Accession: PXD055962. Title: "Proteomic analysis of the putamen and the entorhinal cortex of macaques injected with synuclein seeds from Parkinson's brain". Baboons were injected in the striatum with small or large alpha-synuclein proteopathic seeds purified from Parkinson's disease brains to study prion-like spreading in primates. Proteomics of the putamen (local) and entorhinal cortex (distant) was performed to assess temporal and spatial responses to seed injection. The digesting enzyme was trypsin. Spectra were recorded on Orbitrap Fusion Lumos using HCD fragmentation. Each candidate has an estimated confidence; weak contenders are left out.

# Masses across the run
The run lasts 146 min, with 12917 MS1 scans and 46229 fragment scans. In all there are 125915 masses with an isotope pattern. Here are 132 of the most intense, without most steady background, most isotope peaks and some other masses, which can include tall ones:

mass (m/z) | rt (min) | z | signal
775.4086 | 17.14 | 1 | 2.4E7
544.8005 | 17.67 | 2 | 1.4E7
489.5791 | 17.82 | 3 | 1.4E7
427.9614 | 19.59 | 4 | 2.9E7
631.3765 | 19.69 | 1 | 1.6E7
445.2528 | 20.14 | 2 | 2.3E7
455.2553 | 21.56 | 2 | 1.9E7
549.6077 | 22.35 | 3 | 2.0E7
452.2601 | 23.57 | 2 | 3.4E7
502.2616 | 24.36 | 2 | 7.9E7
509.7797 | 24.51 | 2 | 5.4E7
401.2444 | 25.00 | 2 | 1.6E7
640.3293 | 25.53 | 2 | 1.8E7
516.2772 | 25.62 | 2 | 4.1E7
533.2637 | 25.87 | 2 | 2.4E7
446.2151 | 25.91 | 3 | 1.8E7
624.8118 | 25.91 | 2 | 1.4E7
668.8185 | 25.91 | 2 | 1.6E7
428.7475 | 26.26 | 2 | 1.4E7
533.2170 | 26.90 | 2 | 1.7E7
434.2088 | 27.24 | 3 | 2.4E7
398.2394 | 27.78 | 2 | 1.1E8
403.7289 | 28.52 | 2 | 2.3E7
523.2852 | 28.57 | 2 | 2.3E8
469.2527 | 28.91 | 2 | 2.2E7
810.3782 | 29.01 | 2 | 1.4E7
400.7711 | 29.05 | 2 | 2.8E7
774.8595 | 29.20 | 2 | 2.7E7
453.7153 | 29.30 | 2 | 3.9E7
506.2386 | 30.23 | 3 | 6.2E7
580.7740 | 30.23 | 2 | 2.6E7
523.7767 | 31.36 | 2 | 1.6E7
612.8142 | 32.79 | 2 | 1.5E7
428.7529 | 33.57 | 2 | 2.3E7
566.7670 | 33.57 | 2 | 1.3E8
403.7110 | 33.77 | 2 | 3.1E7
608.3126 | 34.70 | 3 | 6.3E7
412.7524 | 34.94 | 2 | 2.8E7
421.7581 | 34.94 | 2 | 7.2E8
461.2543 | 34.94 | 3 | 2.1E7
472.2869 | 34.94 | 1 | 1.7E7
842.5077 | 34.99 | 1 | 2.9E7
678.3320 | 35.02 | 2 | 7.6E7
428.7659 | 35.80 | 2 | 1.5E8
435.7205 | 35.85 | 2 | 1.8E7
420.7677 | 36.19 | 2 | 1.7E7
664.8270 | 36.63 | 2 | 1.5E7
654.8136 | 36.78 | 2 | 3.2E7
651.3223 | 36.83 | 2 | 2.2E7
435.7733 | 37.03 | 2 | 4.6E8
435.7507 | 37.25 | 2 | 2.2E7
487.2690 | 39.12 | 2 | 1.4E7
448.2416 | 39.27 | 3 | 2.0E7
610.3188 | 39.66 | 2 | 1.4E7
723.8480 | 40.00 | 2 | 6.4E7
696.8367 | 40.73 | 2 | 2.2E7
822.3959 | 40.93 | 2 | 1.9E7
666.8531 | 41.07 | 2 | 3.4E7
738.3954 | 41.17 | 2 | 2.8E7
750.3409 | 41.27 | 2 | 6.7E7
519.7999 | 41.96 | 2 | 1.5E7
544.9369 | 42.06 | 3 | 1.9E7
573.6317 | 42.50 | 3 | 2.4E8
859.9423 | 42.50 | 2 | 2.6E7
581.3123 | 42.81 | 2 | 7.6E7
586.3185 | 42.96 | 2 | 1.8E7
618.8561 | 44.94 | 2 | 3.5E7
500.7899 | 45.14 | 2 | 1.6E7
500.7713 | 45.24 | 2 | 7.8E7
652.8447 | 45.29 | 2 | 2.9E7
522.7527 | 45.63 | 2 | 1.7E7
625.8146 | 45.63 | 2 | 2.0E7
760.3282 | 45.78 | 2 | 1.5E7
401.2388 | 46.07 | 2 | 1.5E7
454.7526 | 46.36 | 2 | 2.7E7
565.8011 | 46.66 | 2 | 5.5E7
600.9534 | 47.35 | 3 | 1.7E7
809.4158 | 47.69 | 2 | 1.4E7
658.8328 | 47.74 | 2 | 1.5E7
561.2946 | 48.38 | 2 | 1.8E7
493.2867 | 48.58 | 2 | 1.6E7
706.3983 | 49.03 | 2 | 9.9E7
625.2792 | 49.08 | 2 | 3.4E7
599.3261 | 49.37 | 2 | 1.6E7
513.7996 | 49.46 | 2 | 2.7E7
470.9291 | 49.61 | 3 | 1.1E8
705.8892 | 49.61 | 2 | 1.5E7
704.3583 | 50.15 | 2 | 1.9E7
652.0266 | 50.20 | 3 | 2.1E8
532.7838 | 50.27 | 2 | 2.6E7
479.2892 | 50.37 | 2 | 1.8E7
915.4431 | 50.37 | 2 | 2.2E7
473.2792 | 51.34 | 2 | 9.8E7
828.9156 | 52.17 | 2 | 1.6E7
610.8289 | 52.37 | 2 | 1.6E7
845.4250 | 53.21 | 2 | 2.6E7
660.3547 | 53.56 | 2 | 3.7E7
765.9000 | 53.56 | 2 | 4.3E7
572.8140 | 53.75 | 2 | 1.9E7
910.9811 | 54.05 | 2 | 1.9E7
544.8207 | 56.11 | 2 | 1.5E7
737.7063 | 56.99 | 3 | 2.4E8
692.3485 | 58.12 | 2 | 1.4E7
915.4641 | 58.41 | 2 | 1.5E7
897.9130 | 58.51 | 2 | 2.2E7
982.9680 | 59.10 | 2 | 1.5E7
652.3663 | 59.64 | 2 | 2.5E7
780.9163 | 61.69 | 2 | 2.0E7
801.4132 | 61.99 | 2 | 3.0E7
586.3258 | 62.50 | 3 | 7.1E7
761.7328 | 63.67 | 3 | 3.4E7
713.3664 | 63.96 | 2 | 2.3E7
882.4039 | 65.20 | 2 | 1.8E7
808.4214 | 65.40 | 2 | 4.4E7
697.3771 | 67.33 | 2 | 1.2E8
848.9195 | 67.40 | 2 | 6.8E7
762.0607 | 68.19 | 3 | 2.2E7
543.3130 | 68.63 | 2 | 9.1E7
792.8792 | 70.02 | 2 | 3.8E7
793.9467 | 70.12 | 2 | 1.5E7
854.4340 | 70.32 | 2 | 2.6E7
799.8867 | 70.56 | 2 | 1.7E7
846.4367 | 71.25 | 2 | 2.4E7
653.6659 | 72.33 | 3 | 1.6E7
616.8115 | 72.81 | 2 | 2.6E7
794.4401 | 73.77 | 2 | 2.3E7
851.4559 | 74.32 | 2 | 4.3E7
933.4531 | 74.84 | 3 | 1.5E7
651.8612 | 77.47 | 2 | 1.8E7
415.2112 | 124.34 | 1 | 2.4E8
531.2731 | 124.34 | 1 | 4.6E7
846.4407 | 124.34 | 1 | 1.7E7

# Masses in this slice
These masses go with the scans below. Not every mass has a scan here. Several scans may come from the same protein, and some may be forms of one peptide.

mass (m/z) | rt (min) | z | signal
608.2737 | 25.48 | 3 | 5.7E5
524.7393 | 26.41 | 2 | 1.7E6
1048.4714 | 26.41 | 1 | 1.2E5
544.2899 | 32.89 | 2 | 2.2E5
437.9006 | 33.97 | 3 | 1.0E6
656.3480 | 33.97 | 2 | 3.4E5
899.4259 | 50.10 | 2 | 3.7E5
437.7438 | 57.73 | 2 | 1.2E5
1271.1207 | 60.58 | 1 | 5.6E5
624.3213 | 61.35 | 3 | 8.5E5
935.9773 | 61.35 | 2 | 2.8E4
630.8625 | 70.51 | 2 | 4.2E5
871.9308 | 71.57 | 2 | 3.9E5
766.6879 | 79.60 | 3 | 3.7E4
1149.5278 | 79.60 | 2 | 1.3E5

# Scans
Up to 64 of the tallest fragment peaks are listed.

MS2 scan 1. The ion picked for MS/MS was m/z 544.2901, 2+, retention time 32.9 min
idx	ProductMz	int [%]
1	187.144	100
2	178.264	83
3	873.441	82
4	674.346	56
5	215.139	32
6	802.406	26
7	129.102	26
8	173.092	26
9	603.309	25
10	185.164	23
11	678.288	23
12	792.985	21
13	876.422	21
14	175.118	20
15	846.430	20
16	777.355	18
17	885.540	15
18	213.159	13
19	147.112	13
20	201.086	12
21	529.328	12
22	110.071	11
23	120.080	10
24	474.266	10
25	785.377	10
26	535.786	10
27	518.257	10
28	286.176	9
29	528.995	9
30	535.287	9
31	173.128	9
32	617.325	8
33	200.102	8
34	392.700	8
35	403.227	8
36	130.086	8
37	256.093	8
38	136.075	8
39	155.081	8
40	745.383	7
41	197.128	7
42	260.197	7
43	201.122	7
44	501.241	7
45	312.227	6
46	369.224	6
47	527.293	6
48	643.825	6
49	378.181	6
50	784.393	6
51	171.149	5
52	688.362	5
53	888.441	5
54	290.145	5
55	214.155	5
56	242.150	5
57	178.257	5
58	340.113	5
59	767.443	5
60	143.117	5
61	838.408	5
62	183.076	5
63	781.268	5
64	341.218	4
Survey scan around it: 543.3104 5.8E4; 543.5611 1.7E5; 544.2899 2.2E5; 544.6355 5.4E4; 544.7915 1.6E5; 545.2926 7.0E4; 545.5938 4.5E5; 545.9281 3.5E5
Likeliest peptide: TLAQAEALDR
P(correct): 99%
Matched peaks: 173.092: int AE-CO | 175.118: y1 | 183.076: int AE-H2O | 187.144: a2 | 197.128: b2-H2O | 200.102: int AQ | 201.086: int AE | 215.139: b2 | 286.176: b3 | 290.145: y2 | 392.700: y7-H2O^2 | 403.227: y3 | 474.266: y4 | 535.287: parent-H2O^2 | 535.786: parent-H2O^2 13C | 603.309: y5 | 674.346: y6 | 784.393: y7-H2O | 785.377: y7-NH3 | 802.406: y7 | 873.441: y8

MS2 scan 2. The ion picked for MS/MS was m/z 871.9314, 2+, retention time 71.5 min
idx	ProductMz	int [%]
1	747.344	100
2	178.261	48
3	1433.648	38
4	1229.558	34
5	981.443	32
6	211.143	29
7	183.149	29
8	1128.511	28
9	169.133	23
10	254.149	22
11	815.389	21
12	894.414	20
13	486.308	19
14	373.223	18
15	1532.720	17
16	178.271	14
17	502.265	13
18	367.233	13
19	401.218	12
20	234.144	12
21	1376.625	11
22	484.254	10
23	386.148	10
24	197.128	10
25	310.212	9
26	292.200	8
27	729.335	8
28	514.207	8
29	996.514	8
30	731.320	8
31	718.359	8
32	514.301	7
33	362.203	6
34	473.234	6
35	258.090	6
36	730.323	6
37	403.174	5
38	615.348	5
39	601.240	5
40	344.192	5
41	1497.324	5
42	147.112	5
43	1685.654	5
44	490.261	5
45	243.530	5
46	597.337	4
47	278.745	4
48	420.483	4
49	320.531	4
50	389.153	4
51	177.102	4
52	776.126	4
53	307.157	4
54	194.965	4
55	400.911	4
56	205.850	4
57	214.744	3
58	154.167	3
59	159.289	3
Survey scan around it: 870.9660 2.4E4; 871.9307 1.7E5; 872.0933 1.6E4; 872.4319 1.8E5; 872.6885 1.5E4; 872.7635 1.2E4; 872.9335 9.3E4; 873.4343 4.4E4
Likeliest peptide: LPVGFTFSFPC(cam)QQSK
P(correct): 99%
Matched peaks: 147.112: y1 | 169.133: int PV-CO | 183.149: a2 | 197.128: int PV | 211.143: b2 | 234.144: y2 | 254.149: int PVG | 258.090: int PC(cam) | 292.200: b3-H2O | 310.212: b3 | 344.192: y3-H2O | 362.203: y3 | 367.233: b4 | 386.148: int PC(cam)Q | 401.218: int PVGF | 473.234: y4-NH3 | 486.308: a5 | 490.261: y4 | 502.265: int PVGFT | 514.207: int PC(cam)QQ | 514.301: b5 | 597.337: b6-H2O | 601.240: int PC(cam)QQS | 615.348: b6 | 729.335: y6-H2O | 730.323: y6-NH3 | 747.344: y6 | 815.389: y14^2 | 894.414: y7 | 981.443: y8 | 996.514: b9 | 1128.511: y9 | 1229.558: y10 | 1376.625: y11 | 1433.648: y12 | 1532.720: y13

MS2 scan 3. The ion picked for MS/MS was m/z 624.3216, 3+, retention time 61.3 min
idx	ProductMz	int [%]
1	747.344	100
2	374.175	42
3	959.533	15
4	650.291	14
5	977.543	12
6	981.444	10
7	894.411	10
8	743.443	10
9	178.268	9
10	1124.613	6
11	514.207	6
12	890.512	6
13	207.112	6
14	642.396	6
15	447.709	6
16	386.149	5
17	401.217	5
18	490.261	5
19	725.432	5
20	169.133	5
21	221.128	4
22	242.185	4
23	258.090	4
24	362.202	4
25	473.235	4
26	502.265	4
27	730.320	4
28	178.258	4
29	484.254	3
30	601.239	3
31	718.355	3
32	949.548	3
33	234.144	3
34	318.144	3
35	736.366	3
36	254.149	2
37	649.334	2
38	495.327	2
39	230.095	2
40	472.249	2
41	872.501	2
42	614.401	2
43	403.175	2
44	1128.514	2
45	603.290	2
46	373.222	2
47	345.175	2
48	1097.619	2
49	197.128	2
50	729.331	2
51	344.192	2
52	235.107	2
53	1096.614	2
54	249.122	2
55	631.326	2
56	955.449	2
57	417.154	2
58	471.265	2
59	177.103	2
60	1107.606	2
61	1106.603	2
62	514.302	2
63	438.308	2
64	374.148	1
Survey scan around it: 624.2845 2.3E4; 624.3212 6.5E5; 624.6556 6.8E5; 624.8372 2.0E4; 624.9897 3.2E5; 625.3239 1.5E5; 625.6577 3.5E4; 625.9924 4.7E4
Against scan 2, the neutral mass is about 128.09 Da heavier. Recurring here: scan 2's y2, y3, y4, y6, y7, y8 and y9. Moved by the same mass: that scan's b3 to 438.308 (b4 here), b4 to 495.327 (b5 here), b5 to 642.396 (b6 here), b6 to 743.443 (b7 here), b9 to 1124.613 (b10 here).
Likeliest peptide: KLPVGFTFSFPC(cam)QQSK
P(correct): 99%
Matched peaks: 169.133: int PV-CO | 197.128: int PV | 207.112: int FS-CO | 221.128: int FT-CO | 230.095: int PC(cam)-CO | 234.144: y2 | 235.107: int FS | 242.185: b2 | 249.122: int FT | 254.149: int PVG | 258.090: int PC(cam) | 344.192: y3-H2O | 345.175: y3-NH3 | 362.202: y3 | 374.175: y6^2 | 386.149: int PC(cam)Q | 401.217: int PVGF | 417.154: int C(cam)QQ | 438.308: b4 | 447.709: y7^2 | 472.249: y4-H2O | 473.235: y4-NH3 | 490.261: y4 | 495.327: b5 | 502.265: int PVGFT | 514.207: int PC(cam)QQ | 601.239: int PC(cam)QQS | 614.401: a6 | 642.396: b6 | 649.334: int PVGFTF | 650.291: y5 | 725.432: b7-H2O | 729.331: y6-H2O | 730.320: y6-NH3 | 743.443: b7 | 747.344: y6 | 872.501: b8-H2O | 890.512: b8 | 894.411: y7 | 949.548: a9 | 959.533: b9-H2O | 977.543: b9 | 981.444: y8 | 1096.614: a10 | 1097.619: a10 13C | 1106.603: b10-H2O | 1107.606: b10-H2O 13C | 1124.613: b10 | 1128.514: y9

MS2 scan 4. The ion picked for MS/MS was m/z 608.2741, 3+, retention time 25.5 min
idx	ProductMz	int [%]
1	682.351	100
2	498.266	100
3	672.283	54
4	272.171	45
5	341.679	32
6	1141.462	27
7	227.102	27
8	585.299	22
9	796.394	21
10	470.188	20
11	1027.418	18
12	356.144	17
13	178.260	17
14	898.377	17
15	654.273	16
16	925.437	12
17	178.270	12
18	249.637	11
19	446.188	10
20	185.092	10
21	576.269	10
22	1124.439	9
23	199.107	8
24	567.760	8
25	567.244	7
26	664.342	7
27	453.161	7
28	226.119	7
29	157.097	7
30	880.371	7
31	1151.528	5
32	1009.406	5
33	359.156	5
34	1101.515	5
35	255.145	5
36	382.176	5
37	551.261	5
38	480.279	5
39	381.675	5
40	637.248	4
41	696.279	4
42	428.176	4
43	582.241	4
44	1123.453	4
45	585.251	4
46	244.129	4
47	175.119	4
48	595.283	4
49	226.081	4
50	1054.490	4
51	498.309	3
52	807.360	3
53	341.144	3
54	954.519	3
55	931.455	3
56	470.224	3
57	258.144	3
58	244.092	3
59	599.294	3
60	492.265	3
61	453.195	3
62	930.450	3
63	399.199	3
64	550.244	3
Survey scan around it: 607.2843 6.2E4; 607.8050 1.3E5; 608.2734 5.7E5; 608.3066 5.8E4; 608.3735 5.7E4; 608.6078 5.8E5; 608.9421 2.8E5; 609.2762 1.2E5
Likeliest peptide: DKDSPEPEENPSPEPR
P(correct): 75%
Matched peaks: 157.097: int SP-CO | 175.119: y1 | 185.092: int SP | 226.081: int EN-H2O | 226.119: b2-H2O | 227.102: b2-NH3 | 244.092: int EN | 244.129: b2 | 249.637: y4^2 | 255.145: y2-NH3 | 272.171: y2 | 341.144: b3-H2O | 341.679: y6^2 | 356.144: int EPE | 359.156: b3 | 428.176: b4-H2O | 446.188: b4 | 453.195: int PEPE | 470.188: int PEEN | 498.266: y4 | 567.244: int PEENP | 567.760: y10-NH3^2 | 576.269: y10^2 | 582.241: int PEPEE | 585.299: y5 | 654.273: b6-H2O | 664.342: y6-H2O | 672.283: b6 | 682.351: y6 | 696.279: int PEPEEN | 796.394: y7 | 880.371: b8-H2O | 898.377: b8 | 925.437: y8 | 1009.406: b9-H2O | 1027.418: b9 | 1123.453: b10-H2O | 1124.439: b10-NH3 | 1141.462: b10 | 1151.528: y10

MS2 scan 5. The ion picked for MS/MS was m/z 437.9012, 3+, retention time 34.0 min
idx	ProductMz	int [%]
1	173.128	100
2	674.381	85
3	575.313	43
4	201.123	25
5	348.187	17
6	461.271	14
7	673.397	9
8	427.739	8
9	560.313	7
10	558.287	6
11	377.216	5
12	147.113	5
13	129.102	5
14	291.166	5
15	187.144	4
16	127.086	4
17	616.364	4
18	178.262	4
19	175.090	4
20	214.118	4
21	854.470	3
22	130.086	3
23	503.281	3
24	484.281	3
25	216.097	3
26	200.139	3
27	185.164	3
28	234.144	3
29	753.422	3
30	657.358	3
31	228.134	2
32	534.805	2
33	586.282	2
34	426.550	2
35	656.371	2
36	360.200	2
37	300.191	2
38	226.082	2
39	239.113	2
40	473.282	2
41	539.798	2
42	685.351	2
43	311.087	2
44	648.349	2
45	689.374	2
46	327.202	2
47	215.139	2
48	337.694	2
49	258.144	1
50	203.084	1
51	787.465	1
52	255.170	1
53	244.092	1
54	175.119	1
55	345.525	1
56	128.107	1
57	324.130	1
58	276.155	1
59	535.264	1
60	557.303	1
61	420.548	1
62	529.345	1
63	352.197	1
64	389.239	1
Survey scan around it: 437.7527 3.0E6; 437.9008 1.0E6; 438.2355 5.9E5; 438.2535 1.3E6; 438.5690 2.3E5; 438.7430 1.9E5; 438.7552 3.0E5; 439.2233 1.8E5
Likeliest peptide: NETLTHLNLEK
P(correct): 90%
Matched peaks: 129.102: y1-H2O | 130.086: y1-NH3 | 147.113: y1 | 216.097: a2 | 226.082: b2-H2O | 244.092: b2 | 258.144: y2-H2O | 276.155: y2 | 377.216: y6^2 | 389.239: y3 | 427.739: y7^2 | 484.281: y8^2 | 503.281: y4 | 534.805: y9^2 | 616.364: y5 | 753.422: y6 | 854.470: y7

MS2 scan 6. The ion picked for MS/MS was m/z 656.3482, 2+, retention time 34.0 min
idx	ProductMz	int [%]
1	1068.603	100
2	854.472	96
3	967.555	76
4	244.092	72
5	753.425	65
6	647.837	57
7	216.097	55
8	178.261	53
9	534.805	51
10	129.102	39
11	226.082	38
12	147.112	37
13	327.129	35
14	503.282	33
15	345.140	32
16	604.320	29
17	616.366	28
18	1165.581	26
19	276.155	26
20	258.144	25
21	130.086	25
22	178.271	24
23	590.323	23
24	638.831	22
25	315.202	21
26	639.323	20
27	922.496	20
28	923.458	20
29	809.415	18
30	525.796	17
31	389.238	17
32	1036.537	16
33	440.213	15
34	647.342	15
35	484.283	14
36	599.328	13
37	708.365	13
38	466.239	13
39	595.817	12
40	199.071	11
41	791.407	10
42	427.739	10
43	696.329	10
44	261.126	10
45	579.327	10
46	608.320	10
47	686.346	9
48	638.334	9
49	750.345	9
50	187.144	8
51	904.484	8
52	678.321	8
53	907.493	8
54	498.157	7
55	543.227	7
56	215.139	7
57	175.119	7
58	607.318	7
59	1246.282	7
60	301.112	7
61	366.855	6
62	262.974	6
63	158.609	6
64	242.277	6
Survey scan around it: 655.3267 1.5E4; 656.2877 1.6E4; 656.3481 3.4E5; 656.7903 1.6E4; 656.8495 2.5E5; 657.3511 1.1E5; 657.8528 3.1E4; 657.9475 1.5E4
Same neutral mass as scan 5, at another charge and at about the same time. Shared peaks include scan 5's y3, y4, y5, y6, y7, y7^2, y8^2 and y9^2.
Likeliest peptide: NETLTHLNLEK
P(correct): 99%
Matched peaks: 129.102: y1-H2O | 130.086: y1-NH3 | 147.112: y1 | 187.144: int TL-CO | 215.139: int TL | 216.097: a2 | 226.082: b2-H2O | 244.092: b2 | 258.144: y2-H2O | 276.155: y2 | 327.129: b3-H2O | 345.140: b3 | 389.238: y3 | 427.739: y7^2 | 440.213: b4-H2O | 466.239: int THLN | 484.283: y8^2 | 503.282: y4 | 525.796: y9-H2O^2 | 534.805: y9^2 | 590.323: y10-H2O^2 | 599.328: y10^2 | 616.366: y5 | 647.342: parent-H2O^2 | 647.837: parent-NH3^2 | 678.321: b6-H2O | 696.329: b6 | 753.425: y6 | 791.407: b7-H2O | 809.415: b7 | 854.472: y7 | 923.458: b8 | 967.555: y8 | 1036.537: b9 | 1068.603: y9 | 1165.581: b10

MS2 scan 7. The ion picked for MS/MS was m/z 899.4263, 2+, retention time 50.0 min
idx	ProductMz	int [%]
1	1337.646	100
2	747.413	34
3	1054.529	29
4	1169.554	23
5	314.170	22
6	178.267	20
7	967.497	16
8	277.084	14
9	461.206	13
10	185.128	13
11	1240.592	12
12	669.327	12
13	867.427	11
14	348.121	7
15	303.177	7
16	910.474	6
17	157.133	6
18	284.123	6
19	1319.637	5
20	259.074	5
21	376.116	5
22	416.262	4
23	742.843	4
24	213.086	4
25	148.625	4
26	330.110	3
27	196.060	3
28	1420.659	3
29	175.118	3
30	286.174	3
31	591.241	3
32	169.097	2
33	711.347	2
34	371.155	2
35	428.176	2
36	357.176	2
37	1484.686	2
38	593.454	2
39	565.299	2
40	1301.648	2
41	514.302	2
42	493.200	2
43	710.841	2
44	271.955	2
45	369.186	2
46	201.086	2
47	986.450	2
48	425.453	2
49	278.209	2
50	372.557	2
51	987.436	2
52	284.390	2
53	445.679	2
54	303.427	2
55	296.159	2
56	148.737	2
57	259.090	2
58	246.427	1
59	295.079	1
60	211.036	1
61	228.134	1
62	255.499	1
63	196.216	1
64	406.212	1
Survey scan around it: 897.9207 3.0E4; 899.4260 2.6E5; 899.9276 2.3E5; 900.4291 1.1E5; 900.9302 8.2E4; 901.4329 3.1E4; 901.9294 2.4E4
Likeliest peptide: LAEM(ox)PADSGYPAYLGAR
P(correct): 99%
Matched peaks: 157.133: a2 | 169.097: int PA | 175.118: y1 | 185.128: b2 | 201.086: int AE | 259.074: int EM(ox)-H2O | 277.084: int EM(ox) | 284.123: int PAD | 286.174: a3 | 296.159: b3-H2O | 303.177: y3 | 314.170: b3 | 330.110: int AEM(ox)-H2O | 348.121: int AEM(ox) | 371.155: int PADS | 416.262: y4 | 428.176: int PADSG | 461.206: b4 | 565.299: b6-CH4SO | 591.241: int PADSGY | 669.327: y13^2 | 710.841: y14-CH4SO^2 | 711.347: y14-CH4SO^2 13C | 742.843: y14^2 | 747.413: y7 | 867.427: parent-CH4SO^2 | 910.474: y8 | 967.497: y9 | 987.436: b10-CH4SO | 1054.529: y10 | 1169.554: y11 | 1240.592: y12 | 1319.637: y13-H2O | 1337.646: y13 | 1484.686: y14

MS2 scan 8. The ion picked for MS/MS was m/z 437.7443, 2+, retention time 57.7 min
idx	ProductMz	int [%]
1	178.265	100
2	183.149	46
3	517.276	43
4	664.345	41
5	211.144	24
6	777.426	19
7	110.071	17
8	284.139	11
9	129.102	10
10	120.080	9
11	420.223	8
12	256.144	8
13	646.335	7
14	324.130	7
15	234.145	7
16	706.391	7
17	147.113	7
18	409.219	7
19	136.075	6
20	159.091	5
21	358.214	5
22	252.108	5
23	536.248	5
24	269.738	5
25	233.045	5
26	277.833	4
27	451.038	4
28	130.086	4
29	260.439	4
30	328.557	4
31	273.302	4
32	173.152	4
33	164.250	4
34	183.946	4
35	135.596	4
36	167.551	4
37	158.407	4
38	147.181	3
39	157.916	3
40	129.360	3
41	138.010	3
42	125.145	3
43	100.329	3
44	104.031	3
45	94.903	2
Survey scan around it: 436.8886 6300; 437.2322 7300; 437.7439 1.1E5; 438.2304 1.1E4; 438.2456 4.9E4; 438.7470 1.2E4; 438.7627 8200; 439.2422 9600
Likeliest peptide: PLFPWSK
P(correct): 99%
Matched peaks: 120.080: Imm-F | 129.102: y1-H2O | 130.086: y1-NH3 | 147.113: y1 | 159.091: Imm-W | 183.149: a2 | 211.144: b2 | 234.145: y2 | 256.144: int PW-CO | 284.139: int PW | 358.214: b3 | 420.223: y3 | 517.276: y4 | 646.335: y5-H2O | 664.345: y5 | 777.426: y6

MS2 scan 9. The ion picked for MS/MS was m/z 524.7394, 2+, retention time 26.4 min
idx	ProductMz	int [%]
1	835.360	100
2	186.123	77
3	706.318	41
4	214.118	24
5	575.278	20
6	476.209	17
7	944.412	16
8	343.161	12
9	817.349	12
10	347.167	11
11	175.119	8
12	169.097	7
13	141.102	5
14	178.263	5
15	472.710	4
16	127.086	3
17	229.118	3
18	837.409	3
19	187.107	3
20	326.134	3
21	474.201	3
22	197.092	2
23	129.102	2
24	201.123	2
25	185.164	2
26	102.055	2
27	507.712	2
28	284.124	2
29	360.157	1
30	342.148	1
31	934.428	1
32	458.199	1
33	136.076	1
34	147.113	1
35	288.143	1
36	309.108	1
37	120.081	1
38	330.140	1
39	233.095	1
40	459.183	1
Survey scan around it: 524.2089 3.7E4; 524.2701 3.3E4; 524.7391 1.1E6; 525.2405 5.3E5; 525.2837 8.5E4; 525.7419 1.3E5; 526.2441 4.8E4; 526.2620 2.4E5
Likeliest peptide: NVEMVEGDR
P(correct): 99%
Matched peaks: 102.055: Imm-E | 175.119: y1 | 186.123: a2 | 197.092: b2-NH3 | 201.123: int VE-CO | 214.118: b2 | 229.118: int VE | 288.143: y5^2 | 326.134: b3-NH3 | 330.140: y3-NH3 | 342.148: int VEM-H2O | 343.161: b3 | 347.167: y3 | 360.157: int VEM | 458.199: y4-H2O | 459.183: y4-NH3 | 474.201: b4 | 476.209: y4 | 575.278: y5 | 706.318: y6 | 817.349: y7-H2O | 835.360: y7 | 934.428: y8

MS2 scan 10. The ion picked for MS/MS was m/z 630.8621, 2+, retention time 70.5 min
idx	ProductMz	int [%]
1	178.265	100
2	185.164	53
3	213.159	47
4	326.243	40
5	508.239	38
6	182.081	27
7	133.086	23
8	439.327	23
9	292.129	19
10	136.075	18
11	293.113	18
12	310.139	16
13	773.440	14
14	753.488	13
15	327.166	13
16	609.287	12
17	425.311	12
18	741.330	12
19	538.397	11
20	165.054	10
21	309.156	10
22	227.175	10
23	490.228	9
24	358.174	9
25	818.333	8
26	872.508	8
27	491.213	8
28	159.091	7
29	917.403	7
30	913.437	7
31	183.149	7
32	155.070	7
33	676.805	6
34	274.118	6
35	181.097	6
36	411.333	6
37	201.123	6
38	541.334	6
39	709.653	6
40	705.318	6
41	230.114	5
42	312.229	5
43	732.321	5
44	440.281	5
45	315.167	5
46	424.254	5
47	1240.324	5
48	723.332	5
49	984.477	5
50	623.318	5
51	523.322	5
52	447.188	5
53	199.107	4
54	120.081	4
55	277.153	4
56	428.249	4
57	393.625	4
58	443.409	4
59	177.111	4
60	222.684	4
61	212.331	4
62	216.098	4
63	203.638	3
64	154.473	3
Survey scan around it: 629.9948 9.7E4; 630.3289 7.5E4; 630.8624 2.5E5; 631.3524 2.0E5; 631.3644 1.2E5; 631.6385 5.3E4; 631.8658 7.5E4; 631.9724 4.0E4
Likeliest peptide: VIILVNTPTQY
P(correct): 99%
Matched peaks: 136.075: Imm-Y | 181.097: int TP-H2O | 182.081: y1 | 185.164: a2 | 199.107: int TP | 213.159: b2 | 216.098: int NT | 227.175: int II | 230.114: int TQ | 292.129: y2-H2O | 293.113: y2-NH3 | 309.156: int PTQ-H2O | 310.139: y2 | 315.167: int VNT | 326.243: b3 | 327.166: int PTQ | 411.333: a4 | 428.249: int LVNT | 439.327: b4 | 490.228: y4-H2O | 491.213: y4-NH3 | 508.239: y4 | 538.397: b5 | 609.287: y5 | 705.318: y6-H2O | 723.332: y6 | 753.488: b7

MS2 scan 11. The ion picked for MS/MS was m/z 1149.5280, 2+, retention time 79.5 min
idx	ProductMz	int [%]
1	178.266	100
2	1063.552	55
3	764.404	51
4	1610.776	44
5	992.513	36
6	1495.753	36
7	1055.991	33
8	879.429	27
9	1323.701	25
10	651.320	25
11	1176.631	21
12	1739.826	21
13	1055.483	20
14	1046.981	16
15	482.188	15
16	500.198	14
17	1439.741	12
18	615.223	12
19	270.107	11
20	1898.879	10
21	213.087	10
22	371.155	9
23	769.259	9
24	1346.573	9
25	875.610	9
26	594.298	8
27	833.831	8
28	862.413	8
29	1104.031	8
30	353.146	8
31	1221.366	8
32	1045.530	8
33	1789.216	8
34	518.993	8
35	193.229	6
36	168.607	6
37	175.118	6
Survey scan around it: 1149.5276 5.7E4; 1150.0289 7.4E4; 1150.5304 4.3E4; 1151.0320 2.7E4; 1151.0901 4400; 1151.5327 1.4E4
Likeliest peptide: STPDGTEN(deam)GDFLALDLGGTNFR
P(correct): 99%
Matched peaks: 175.118: y1 | 213.087: int PD | 270.107: int PDG | 371.155: int TPDG | 500.198: int PDGTE | 594.298: y5 | 615.223: int PDGTEN(deam) | 651.320: y6 | 764.404: y7 | 879.429: y8 | 992.513: y9 | 1045.530: y10-H2O | 1046.981: y20-NH3^2 | 1055.483: y20^2 | 1055.991: y20^2 13C | 1063.552: y10 | 1176.631: y11 | 1323.701: y12 | 1495.753: y14 | 1610.776: y15 | 1739.826: y16

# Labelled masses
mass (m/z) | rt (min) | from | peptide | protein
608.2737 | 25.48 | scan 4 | DKDSPEPEENPSPEPR (uncertain) | -
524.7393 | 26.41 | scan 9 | NVEMVEGDR | HK1
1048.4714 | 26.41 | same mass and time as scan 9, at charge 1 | NVEMVEGDR | HK1
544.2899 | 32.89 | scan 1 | TLAQAEALDR | AK3
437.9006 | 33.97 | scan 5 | NETLTHLNLEK | FAM162A
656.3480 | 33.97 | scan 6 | NETLTHLNLEK | FAM162A
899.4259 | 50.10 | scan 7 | LAEM(ox)PADSGYPAYLGAR | ATP6V1A
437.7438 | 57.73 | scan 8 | PLFPWSK | STK32C
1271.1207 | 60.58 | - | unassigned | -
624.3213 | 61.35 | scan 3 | KLPVGFTFSFPC(cam)QQSK | HK1
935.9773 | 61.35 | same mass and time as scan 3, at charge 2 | KLPVGFTFSFPC(cam)QQSK | HK1
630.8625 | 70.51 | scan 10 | VIILVNTPTQY | OPCML
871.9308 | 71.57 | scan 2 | LPVGFTFSFPC(cam)QQSK | HK1
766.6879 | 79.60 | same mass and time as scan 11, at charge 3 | STPDGTEN(deam)GDFLALDLGGTNFR | HK1
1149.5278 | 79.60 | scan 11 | STPDGTEN(deam)GDFLALDLGGTNFR | HK1

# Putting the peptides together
- Scans 2, 3, 9 and 11: 4 peptides of hexokinase (HK1, A0A8I5P3E1, Papio anubis). These scans cover residues 151-166, 522-543 and 696-704 of its 921 residues.